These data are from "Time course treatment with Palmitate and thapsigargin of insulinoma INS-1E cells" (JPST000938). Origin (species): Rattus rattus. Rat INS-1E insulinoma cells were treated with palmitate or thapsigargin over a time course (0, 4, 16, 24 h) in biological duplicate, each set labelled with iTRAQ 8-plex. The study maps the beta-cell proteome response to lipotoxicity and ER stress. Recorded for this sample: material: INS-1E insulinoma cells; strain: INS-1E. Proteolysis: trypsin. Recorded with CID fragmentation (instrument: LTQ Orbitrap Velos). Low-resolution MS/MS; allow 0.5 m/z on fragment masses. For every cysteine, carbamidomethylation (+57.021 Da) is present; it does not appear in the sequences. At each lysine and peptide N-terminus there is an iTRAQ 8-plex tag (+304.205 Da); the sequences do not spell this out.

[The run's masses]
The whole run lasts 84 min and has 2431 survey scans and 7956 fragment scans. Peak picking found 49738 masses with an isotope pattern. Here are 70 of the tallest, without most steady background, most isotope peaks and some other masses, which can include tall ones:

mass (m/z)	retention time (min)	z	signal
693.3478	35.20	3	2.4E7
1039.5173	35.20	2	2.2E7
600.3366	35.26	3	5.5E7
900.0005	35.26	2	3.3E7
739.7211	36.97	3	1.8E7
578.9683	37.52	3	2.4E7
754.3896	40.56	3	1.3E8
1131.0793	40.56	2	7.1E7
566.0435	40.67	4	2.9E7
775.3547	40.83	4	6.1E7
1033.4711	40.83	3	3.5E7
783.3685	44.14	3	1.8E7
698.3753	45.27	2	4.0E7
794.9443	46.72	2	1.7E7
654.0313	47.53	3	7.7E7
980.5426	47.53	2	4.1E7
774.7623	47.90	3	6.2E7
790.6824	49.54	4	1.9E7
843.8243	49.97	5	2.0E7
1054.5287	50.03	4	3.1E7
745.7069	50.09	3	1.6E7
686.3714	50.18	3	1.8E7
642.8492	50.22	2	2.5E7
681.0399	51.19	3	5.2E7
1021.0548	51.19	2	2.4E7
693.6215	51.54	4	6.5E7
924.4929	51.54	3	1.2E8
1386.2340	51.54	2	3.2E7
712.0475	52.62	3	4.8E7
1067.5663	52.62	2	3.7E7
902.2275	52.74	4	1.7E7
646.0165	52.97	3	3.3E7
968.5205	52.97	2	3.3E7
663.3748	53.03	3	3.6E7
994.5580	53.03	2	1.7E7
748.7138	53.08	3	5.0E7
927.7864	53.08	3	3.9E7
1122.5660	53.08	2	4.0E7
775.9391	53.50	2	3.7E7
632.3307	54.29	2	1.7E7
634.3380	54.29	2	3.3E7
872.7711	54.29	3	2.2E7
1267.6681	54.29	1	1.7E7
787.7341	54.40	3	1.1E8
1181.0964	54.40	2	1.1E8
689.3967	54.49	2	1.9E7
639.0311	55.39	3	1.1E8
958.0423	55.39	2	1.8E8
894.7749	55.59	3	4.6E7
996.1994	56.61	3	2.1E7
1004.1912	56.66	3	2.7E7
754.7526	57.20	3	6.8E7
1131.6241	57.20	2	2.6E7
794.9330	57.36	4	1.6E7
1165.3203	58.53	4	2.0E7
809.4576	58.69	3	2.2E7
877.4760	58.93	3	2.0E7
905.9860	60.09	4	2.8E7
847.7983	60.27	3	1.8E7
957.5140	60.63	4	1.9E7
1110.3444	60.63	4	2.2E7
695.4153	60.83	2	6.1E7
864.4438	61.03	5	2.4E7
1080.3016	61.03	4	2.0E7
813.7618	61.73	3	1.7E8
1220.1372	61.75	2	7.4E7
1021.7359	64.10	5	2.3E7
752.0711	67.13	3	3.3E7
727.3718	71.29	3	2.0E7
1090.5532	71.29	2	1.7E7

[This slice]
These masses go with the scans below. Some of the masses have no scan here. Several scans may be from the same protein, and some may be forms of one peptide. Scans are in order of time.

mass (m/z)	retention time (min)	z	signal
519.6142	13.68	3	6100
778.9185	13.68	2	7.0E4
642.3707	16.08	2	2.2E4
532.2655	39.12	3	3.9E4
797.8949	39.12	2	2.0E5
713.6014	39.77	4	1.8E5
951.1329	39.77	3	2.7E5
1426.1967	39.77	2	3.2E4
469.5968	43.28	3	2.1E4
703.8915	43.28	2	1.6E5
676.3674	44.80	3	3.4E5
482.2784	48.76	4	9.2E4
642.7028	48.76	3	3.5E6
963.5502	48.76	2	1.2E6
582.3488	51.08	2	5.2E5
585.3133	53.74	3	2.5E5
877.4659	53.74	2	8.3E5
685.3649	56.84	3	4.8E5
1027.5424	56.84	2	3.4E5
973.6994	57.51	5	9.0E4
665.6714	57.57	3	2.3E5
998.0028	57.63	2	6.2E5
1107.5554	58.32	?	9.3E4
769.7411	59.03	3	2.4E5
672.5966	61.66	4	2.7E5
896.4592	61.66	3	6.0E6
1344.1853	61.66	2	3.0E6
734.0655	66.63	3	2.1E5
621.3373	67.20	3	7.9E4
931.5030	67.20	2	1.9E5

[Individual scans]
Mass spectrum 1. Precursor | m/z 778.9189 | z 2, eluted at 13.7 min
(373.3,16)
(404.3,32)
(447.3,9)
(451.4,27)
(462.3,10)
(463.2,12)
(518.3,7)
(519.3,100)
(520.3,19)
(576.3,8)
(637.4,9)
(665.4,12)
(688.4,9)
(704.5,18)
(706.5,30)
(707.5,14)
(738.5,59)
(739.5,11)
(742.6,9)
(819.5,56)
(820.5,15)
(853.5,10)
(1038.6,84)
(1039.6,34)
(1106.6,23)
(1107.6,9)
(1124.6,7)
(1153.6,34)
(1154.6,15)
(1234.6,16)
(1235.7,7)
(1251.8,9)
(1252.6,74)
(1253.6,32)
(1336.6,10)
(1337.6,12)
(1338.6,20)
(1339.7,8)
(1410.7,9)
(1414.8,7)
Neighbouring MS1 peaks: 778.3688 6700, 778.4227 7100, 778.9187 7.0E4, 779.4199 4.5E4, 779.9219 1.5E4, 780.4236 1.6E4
Candidates:
  VDGQDTGEK - almost certain
Protein: leucine--tRNA ligase (Lars2, A0A8I5ZU78, Rattus norvegicus)
Annotated peaks: y1 = 451.4 | y3 = 637.4 | y4 = 738.5 | y5 = 853.5 | y7 = 1038.6 | y8 = 1153.6 | b1 = 404.3 | b2 = 519.3 | b3 = 576.3 | b4 = 704.5 | b5 = 819.5 | b8 = 1106.6 | b2 M+1 = 520.3 | y4 M+1 = 739.5 | b5 M+1 = 820.5 | y7 M+1 = 1039.6 | b8 M+1 = 1107.6 | y8 M+1 = 1154.6

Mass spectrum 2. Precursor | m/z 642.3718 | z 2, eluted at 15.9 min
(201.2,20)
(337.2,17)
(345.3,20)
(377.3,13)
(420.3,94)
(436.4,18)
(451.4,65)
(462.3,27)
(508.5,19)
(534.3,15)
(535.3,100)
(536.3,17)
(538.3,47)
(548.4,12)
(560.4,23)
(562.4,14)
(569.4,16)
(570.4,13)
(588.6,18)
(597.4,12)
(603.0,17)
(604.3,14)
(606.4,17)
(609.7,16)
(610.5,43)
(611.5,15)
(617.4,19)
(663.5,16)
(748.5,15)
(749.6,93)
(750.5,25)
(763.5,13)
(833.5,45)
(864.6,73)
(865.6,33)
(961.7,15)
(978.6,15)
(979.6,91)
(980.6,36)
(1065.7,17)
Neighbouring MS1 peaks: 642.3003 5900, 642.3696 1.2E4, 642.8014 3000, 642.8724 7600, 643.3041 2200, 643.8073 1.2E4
Candidates: not identified

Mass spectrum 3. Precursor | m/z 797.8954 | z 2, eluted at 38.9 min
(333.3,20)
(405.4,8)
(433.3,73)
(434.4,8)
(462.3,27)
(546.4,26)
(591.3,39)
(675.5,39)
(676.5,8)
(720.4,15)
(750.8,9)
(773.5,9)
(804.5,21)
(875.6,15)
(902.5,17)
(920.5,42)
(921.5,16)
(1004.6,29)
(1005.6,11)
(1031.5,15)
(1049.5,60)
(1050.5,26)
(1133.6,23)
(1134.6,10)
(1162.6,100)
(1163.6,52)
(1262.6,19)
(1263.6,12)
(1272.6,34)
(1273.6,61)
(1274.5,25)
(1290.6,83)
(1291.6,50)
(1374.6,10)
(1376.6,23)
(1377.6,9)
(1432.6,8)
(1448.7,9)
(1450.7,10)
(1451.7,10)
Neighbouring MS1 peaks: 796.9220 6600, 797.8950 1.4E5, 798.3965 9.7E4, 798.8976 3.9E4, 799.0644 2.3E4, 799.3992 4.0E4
Candidates:
  QLEEAEEEASR - almost certain
Protein: Myosin heavy chain 14 (Myh14, A0A8I6A9A3, Rattus norvegicus)
Annotated peaks: y3 = 333.3 | y4 = 462.3 | y5 = 591.3 | y6 = 720.4 | y8 = 920.5 | y9 = 1049.5 | y10 = 1162.6 | b1 = 433.3 | b2 = 546.4 | b3 = 675.5 | b4 = 804.5 | b5 = 875.6 | b6 = 1004.6 | b7 = 1133.6 | b8 = 1262.6 | y8-H2O = 902.5 | y9-H2O = 1031.5 | a1 = 405.4 | b1 M+1 = 434.4 | b3 M+1 = 676.5 | y8 M+1 = 921.5 | b6 M+1 = 1005.6 | y9 M+1 = 1050.5 | b7 M+1 = 1134.6 | y10 M+1 = 1163.6 | b8 M+1 = 1263.6

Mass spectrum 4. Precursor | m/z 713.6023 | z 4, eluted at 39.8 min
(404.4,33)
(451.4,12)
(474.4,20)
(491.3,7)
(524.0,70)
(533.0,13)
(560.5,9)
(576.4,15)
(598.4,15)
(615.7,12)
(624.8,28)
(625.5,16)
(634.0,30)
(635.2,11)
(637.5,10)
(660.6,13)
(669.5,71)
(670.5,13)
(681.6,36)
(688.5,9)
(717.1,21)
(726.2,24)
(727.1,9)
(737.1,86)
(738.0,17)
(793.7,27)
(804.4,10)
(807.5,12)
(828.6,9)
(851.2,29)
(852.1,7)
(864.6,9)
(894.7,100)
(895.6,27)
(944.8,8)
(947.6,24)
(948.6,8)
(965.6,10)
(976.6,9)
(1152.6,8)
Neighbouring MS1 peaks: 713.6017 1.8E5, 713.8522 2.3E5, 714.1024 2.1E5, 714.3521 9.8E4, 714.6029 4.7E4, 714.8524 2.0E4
Candidates:
  VSGSATGTVSDLAPGQSGM[Oxidation]DDM[Oxidation]K - almost certain
Protein: Pre-mRNA-splicing factor SYF1 (Xab2, Q99PK0, Rattus norvegicus)
Annotated peaks: y1 = 451.4 | y2 = 598.4 | y4 = 828.6 | y7^2 = 560.5 | y11^2 = 737.1 | y12^2 = 793.7 | y13^2 = 851.2 | y14^2 = 894.7 | y20^2 = 1152.6 | b1 = 404.4 | b2 = 491.3 | b6 = 807.5 | b7 = 864.6 | b8 = 965.6 | b11^2 = 634.0 | b13^2 = 726.2 | b5-H2O = 688.5 | b8-H2O = 947.6 | b12-H2O^2 = 681.6 | b13-H2O^2 = 717.1 | b8-H2O M+1 = 948.6

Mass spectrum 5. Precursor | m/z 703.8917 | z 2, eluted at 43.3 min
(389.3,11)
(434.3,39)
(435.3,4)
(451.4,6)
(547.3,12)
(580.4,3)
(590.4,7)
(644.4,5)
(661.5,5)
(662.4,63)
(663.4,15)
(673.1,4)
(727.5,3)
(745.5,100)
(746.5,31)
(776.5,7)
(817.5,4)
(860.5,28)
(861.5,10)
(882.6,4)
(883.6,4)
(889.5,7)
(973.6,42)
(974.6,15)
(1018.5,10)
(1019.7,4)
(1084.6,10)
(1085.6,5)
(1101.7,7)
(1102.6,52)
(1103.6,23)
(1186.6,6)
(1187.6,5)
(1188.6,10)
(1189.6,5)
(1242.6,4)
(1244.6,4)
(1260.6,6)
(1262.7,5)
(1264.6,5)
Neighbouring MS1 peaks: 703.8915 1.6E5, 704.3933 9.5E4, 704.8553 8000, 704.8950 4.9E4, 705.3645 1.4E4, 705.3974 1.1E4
Candidates:
  EIDGGLETIR - almost certain
Protein: Electron transfer flavoprotein subunit beta (Etfb, Q68FU3, Rattus norvegicus)
Annotated peaks: y3 = 389.3 | y7 = 745.5 | y8 = 860.5 | y9 = 973.6 | b1 = 434.3 | b2 = 547.3 | b3 = 662.4 | b5 = 776.5 | b6 = 889.5 | b7 = 1018.5 | y7-H2O = 727.5 | b3-H2O = 644.4 | b8-H2O = 1101.7 | b1 M+1 = 435.3 | b3 M+1 = 663.4 | y7 M+1 = 746.5 | y8 M+1 = 861.5 | y9 M+1 = 974.6 | b7 M+1 = 1019.7

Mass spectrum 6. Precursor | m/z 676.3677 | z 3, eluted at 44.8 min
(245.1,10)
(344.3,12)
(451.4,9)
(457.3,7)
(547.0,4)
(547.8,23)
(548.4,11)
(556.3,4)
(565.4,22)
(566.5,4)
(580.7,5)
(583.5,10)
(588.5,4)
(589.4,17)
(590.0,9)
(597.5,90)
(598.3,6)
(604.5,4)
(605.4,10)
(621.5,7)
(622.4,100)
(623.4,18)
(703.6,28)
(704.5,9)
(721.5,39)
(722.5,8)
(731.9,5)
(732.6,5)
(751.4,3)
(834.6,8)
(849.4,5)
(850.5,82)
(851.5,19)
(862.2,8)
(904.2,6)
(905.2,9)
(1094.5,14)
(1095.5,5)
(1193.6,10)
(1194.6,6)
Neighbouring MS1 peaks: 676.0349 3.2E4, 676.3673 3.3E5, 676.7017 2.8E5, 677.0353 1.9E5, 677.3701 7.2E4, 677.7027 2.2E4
Candidates:
  DSEDVPM[Oxidation]VLVGNK - almost certain
Protein: GTPase KRas (Kras, P08644, Rattus norvegicus)
Annotated peaks: y1 = 451.4 | y2 = 565.4 | y3 = 622.4 | y4 = 721.5 | y5 = 834.6 | y8^2 = 589.4 | b4 = 751.4 | b5 = 850.5 | b7 = 1094.5 | b7^2 = 547.8 | b8 = 1193.6 | b8^2 = 597.5 | b11^2 = 731.9 | y3-H2O = 604.5 | y3-NH3 = 605.4 | b8-H2O^2 = 588.5 | b10^2 or y4-H2O = 703.6 | y2 M+1 = 566.5 | y3 M+1 = 623.4 | y4 M+1 = 722.5 | b5 M+1 = 851.5 | b7 M+1 = 1095.5 | b8 M+1 = 1194.6

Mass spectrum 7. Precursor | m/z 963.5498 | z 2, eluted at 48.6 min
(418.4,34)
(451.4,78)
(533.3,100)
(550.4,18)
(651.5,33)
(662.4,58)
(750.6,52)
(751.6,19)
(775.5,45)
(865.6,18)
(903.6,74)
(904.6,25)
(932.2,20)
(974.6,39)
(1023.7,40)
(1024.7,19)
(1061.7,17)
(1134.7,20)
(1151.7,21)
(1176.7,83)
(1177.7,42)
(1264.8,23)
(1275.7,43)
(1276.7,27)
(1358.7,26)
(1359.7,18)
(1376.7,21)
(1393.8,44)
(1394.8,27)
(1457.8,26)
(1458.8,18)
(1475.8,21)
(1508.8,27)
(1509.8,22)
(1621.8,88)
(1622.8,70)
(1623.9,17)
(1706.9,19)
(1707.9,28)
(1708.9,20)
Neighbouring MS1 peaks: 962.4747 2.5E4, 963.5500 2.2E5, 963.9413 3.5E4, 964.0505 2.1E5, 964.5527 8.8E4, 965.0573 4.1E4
Candidates:
  LDELQASDVTVK - almost certain
Protein: Nucleoprotein TPR (Tpr, F1MA98, Rattus norvegicus)
Annotated peaks: y1 = 451.4 | y2 = 550.4 | y3 = 651.5 | y4 = 750.6 | y5 = 865.6 | y7 = 1023.7 | y8 = 1151.7 | y9 = 1264.8 | y10 = 1393.8 | y11 = 1508.8 | b1 = 418.4 | b2 = 533.3 | b3 = 662.4 | b4 = 775.5 | b5 = 903.6 | b6 = 974.6 | b7 = 1061.7 | b8 = 1176.7 | b9 = 1275.7 | b10 = 1376.7 | b11 = 1475.8 | y8-NH3 = 1134.7 | b10-H2O = 1358.7 | b11-H2O = 1457.8 | y4 M+1 = 751.6 | b5 M+1 = 904.6 | y7 M+1 = 1024.7 | b8 M+1 = 1177.7 | b9 M+1 = 1276.7 | y10 M+1 = 1394.8 | y11 M+1 = 1509.8

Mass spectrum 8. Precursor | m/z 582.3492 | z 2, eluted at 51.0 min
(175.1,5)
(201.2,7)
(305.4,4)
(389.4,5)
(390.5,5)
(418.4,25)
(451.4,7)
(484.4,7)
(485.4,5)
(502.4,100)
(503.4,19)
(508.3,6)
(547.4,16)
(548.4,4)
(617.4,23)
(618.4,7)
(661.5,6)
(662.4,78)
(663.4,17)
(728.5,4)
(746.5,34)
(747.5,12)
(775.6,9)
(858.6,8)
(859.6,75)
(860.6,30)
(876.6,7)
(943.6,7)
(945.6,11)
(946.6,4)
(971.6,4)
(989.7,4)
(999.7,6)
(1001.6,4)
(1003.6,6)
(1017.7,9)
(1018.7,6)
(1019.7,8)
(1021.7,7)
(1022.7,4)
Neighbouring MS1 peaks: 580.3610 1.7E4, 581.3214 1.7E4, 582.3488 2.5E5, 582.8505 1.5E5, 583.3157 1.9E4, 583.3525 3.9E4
Candidates:
  LEDLTLR - almost certain
Protein: Hypoxia up-regulated protein 1 (Hyou1, Q63617, Rattus norvegicus)
Annotated peaks: y1 = 175.1 | y3 = 389.4 | y4 = 502.4 | y5 = 617.4 | y6 = 746.5 | b1 = 418.4 | b2 = 547.4 | b3 = 662.4 | b4 = 775.6 | b5 = 876.6 | b6 = 989.7 | y4-H2O = 484.4 | y6-H2O = 728.5 | b5-H2O = 858.6 | b6-H2O = 971.6 | a1 = 390.5 | y4 M+1 = 503.4 | b2 M+1 = 548.4 | y5 M+1 = 618.4 | b3 M+1 = 663.4 | y6 M+1 = 747.5

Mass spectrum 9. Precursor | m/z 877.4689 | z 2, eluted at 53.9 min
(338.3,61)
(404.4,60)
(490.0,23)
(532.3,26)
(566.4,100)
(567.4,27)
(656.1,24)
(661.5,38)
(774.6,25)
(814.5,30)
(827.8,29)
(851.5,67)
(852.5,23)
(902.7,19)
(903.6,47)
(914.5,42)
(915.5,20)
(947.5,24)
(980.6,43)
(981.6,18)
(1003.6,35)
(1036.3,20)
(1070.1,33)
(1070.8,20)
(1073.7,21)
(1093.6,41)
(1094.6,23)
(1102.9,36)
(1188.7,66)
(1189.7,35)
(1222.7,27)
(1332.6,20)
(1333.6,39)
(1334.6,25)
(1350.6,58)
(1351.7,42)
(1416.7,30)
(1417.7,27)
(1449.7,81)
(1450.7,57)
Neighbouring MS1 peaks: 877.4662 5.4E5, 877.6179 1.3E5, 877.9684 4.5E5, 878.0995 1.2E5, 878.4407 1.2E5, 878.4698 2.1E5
Candidates:
  VQELEGLDVEYR - almost certain
Protein: CAP-Gly domain-containing linker protein 2 (Clip2, O55156, Rattus norvegicus)
Annotated peaks: y2 = 338.3 | y4 = 566.4 | y7 = 851.5 | y8 = 980.6 | y9 = 1093.6 | y10 = 1222.7 | y11 = 1350.6 | b1 = 404.4 | b2 = 532.3 | b3 = 661.5 | b4 = 774.6 | b5 = 903.6 | b7 = 1073.7 | b8 = 1188.7 | b10 = 1416.7 | y11-H2O = 1332.6 | y4 M+1 = 567.4 | y7 M+1 = 852.5 | y8 M+1 = 981.6 | y9 M+1 = 1094.6 | b8 M+1 = 1189.7 | y11 M+1 = 1351.7 | b10 M+1 = 1417.7

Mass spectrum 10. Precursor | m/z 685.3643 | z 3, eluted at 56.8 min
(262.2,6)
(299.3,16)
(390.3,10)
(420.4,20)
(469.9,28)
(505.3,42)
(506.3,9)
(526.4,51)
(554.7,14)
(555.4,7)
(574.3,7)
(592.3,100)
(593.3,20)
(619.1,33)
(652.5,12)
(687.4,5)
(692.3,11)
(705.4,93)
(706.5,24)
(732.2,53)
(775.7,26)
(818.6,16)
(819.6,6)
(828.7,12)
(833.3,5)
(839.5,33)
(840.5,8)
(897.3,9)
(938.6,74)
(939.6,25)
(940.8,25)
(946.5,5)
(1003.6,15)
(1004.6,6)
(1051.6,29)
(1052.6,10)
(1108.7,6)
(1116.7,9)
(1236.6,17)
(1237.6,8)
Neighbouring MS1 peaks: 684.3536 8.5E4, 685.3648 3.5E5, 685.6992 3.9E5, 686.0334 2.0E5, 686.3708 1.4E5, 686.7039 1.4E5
Candidates:
  DTGNFVIGQILSDQSR - almost certain
Protein: DNA polymerase alpha catalytic subunit (Pola1, O89042, Rattus norvegicus)
Annotated peaks: y2 = 262.2 | y3 = 390.3 | y4 = 505.3 | y5 = 592.3 | y6 = 705.4 | y7 = 818.6 | y8 = 946.5 | y9 = 1003.6 | y10 = 1116.7 | b1 = 420.4 | b4 = 692.3 | b5 = 839.5 | b6 = 938.6 | b6^2 = 469.9 | b7 = 1051.6 | b7^2 = 526.4 | b8 = 1108.7 | b8^2 = 554.7 | b9 = 1236.6 | b9^2 = 619.1 | b11^2 = 732.2 | b12^2 = 775.7 | b13^2 = 833.3 | b14^2 = 897.3 | b15^2 = 940.8 | y5-H2O = 574.3 | y6-H2O = 687.4 | y4 M+1 = 506.3 | y5 M+1 = 593.3 | y6 M+1 = 706.5 | y7 M+1 = 819.6 | b5 M+1 = 840.5 | b6 M+1 = 939.6 | y9 M+1 = 1004.6 | b7 M+1 = 1052.6 | b9 M+1 = 1237.6

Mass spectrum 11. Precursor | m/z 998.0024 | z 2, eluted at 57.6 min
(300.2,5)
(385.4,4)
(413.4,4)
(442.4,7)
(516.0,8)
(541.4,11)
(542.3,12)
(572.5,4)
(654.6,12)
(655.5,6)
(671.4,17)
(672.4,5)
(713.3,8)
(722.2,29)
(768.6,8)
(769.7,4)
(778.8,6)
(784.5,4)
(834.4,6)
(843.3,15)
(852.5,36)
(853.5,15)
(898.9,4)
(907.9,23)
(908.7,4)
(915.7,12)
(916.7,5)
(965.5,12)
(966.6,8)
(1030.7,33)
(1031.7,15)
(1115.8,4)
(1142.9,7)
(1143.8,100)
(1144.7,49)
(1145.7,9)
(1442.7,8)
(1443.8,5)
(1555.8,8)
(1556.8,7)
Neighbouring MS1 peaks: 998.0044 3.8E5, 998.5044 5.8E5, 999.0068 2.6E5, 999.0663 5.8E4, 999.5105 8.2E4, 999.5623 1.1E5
Candidates:
  HVINFDLPSDIEEY - almost certain
Protein: RNA helicase (Ddx3y, A0A8I6A7A4, Rattus norvegicus)
Annotated peaks: y7 = 852.5 | y8 = 965.5 | b1 = 442.4 | b2 = 541.4 | b3 = 654.6 | b4 = 768.6 | b5 = 915.7 | b6 = 1030.7 | b7 = 1143.8 | b7^2 = 572.5 | b10 = 1442.7 | b10^2 = 722.2 | b11 = 1555.8 | b11^2 = 778.8 | b12^2 = 843.3 | b13^2 = 907.9 | y7-H2O = 834.4 | a7 = 1115.8 | b3 M+1 = 655.5 | b4 M+1 = 769.7 | y7 M+1 = 853.5 | b5 M+1 = 916.7 | y8 M+1 = 966.6 | b6 M+1 = 1031.7 | b7 M+1 = 1144.7 | b10 M+1 = 1443.8 | b11 M+1 = 1556.8

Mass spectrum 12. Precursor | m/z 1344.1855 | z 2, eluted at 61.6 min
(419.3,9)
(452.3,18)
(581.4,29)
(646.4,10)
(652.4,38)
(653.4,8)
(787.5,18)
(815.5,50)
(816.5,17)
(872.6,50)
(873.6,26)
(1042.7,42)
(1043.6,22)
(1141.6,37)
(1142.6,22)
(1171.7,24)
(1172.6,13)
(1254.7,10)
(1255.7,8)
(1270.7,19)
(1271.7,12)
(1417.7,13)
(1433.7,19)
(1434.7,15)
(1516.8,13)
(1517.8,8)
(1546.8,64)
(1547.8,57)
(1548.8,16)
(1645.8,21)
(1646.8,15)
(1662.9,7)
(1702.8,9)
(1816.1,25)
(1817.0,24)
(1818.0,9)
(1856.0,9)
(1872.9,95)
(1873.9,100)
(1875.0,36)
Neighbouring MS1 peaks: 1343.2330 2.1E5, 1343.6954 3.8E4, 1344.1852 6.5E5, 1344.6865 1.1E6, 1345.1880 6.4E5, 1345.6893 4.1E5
Candidates:
  FEAYPNDLYVEGLPENIPFR - almost certain
Protein: General transcription factor II-I (Gtf2i, Q5U2Y1, Rattus norvegicus)
Annotated peaks: y3 = 419.3 | y5 = 646.4 | y7 = 872.6 | y9 = 1042.7 | y10 = 1171.7 | y11 = 1270.7 | y12 = 1433.7 | y13 = 1546.8 | y16 = 1872.9 | b1 = 452.3 | b2 = 581.4 | b3 = 652.4 | b4 = 815.5 | b7 = 1141.6 | b8 = 1254.7 | b9 = 1417.7 | b10 = 1516.8 | b11 = 1645.8 | b12 = 1702.8 | b13 = 1816.1 | y16-NH3 = 1856.0 | a4 = 787.5 | b3 M+1 = 653.4 | b4 M+1 = 816.5 | y7 M+1 = 873.6 | y9 M+1 = 1043.6 | b7 M+1 = 1142.6 | y10 M+1 = 1172.6 | b8 M+1 = 1255.7 | y11 M+1 = 1271.7 | y12 M+1 = 1434.7 | b10 M+1 = 1517.8 | y13 M+1 = 1547.8 | b11 M+1 = 1646.8 | b13 M+1 = 1817.0 | y16 M+1 = 1873.9

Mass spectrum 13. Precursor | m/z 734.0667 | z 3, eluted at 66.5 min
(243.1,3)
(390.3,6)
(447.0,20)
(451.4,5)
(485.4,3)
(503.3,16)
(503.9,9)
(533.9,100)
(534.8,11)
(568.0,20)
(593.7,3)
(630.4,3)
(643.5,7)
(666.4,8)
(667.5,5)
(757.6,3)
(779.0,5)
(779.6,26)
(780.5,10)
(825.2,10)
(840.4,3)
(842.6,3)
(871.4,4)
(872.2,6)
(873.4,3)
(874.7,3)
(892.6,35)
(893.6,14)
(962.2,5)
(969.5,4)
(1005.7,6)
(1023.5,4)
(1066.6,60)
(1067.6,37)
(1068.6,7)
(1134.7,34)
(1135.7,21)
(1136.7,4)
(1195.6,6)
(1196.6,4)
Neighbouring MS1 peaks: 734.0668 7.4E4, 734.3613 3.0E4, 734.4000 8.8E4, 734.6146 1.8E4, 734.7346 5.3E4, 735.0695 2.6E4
Candidates:
  FDVILLEPPLEEYYR - almost certain
Protein: N(6)-adenosine-methyltransferase non-catalytic subunit METTL14 (Mettl14, A6HVI9, Rattus norvegicus)
Annotated peaks: y4 = 630.4 | y7 = 969.5 | y7^2 = 485.4 | y8 = 1066.6 | y8^2 = 533.9 | y9 = 1195.6 | b3 = 666.4 | b4 = 779.6 | b5 = 892.6 | b5^2 = 447.0 | b6 = 1005.7 | b6^2 = 503.3 | b7 = 1134.7 | b7^2 = 568.0 | b4 M+1 = 780.5 | b5 M+1 = 893.6 | y8 M+1 = 1067.6 | b7 M+1 = 1135.7 | y9 M+1 = 1196.6

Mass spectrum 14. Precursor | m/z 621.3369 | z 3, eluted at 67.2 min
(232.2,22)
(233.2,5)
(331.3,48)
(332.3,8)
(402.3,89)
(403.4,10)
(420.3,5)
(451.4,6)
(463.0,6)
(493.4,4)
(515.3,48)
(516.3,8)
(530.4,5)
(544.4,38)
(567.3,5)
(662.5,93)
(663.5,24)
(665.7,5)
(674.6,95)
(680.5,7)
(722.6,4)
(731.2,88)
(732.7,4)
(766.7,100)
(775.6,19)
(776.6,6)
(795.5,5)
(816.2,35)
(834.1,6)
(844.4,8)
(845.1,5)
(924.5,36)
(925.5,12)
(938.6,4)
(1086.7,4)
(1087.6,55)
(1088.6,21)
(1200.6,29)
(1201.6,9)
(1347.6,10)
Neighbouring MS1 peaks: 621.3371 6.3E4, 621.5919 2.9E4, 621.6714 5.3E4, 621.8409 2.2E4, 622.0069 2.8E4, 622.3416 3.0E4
Candidates:
  DFLDEYIFLAVGR - almost certain
Protein: RNA helicase (Ddx3y, A0A8I6A7A4, Rattus norvegicus)
Annotated peaks: y2 = 232.2 | y3 = 331.3 | y4 = 402.3 | y5 = 515.3 | y6 = 662.5 | y7 = 775.6 | y8 = 938.6 | b1 = 420.3 | b2 = 567.3 | b3 = 680.5 | b4 = 795.5 | b5 = 924.5 | b5^2 = 463.0 | b6 = 1087.6 | b6^2 = 544.4 | b7 = 1200.6 | b8 = 1347.6 | b8^2 = 674.6 | b9^2 = 731.2 | b10^2 = 766.7 | b11^2 = 816.2 | b12^2 = 844.4 | y4 M+1 = 403.4 | y5 M+1 = 516.3 | y6 M+1 = 663.5 | y7 M+1 = 776.6 | b5 M+1 = 925.5 | b6 M+1 = 1088.6 | b7 M+1 = 1201.6

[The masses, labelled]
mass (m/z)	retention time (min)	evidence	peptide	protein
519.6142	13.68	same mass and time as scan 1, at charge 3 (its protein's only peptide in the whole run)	VDGQDTGEK	Lars2 (rests on one peptide)
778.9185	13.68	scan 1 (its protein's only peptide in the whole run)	VDGQDTGEK	Lars2 (rests on one peptide)
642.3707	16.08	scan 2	not assigned	-
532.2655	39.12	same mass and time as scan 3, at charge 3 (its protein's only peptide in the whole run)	QLEEAEEEASR	Myh14 (rests on one peptide)
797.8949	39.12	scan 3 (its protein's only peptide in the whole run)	QLEEAEEEASR	Myh14 (rests on one peptide)
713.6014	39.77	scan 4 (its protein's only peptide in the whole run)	VSGSATGTVSDLAPGQSGM[Oxidation]DDM[Oxidation]K	Xab2 (rests on one peptide)
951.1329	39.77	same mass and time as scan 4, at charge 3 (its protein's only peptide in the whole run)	VSGSATGTVSDLAPGQSGM[Oxidation]DDM[Oxidation]K	Xab2 (rests on one peptide)
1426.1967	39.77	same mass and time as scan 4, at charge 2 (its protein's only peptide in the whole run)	VSGSATGTVSDLAPGQSGM[Oxidation]DDM[Oxidation]K	Xab2 (rests on one peptide)
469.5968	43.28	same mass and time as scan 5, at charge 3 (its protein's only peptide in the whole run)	EIDGGLETIR	Etfb (rests on one peptide)
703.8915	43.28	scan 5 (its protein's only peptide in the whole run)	EIDGGLETIR	Etfb (rests on one peptide)
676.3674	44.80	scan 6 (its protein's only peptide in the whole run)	DSEDVPM[Oxidation]VLVGNK	Kras (rests on one peptide)
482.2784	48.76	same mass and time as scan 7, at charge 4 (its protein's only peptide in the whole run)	LDELQASDVTVK	Tpr (rests on one peptide)
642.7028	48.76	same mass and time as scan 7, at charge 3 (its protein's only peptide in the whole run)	LDELQASDVTVK	Tpr (rests on one peptide)
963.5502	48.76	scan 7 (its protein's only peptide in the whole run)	LDELQASDVTVK	Tpr (rests on one peptide)
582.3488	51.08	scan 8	LEDLTLR	Hyou1
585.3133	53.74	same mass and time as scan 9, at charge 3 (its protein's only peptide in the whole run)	VQELEGLDVEYR	Clip2 (rests on one peptide)
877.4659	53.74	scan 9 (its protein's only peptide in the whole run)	VQELEGLDVEYR	Clip2 (rests on one peptide)
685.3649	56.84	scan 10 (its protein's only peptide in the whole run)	DTGNFVIGQILSDQSR	Pola1 (rests on one peptide)
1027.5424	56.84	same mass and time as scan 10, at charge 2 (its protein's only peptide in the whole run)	DTGNFVIGQILSDQSR	Pola1 (rests on one peptide)
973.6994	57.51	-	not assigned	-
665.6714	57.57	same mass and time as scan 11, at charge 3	HVINFDLPSDIEEY	Ddx3y
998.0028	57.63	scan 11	HVINFDLPSDIEEY	Ddx3y
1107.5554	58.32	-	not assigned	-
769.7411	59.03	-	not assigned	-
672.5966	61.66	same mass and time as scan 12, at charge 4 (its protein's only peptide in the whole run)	FEAYPNDLYVEGLPENIPFR	Gtf2i (rests on one peptide)
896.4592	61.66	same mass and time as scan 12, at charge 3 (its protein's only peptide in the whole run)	FEAYPNDLYVEGLPENIPFR	Gtf2i (rests on one peptide)
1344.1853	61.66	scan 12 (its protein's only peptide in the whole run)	FEAYPNDLYVEGLPENIPFR	Gtf2i (rests on one peptide)
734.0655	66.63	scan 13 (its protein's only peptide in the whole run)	FDVILLEPPLEEYYR	Mettl14 (rests on one peptide)
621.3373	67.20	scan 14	DFLDEYIFLAVGR	Ddx3y
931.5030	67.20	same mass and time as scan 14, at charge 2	DFLDEYIFLAVGR	Ddx3y

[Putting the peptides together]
- Scans 11 and 14: 2 peptides of RNA helicase (Ddx3y, A0A8I6A7A4, Rattus norvegicus). These scans cover residues 388-400 and 528-541 of its 674 residues.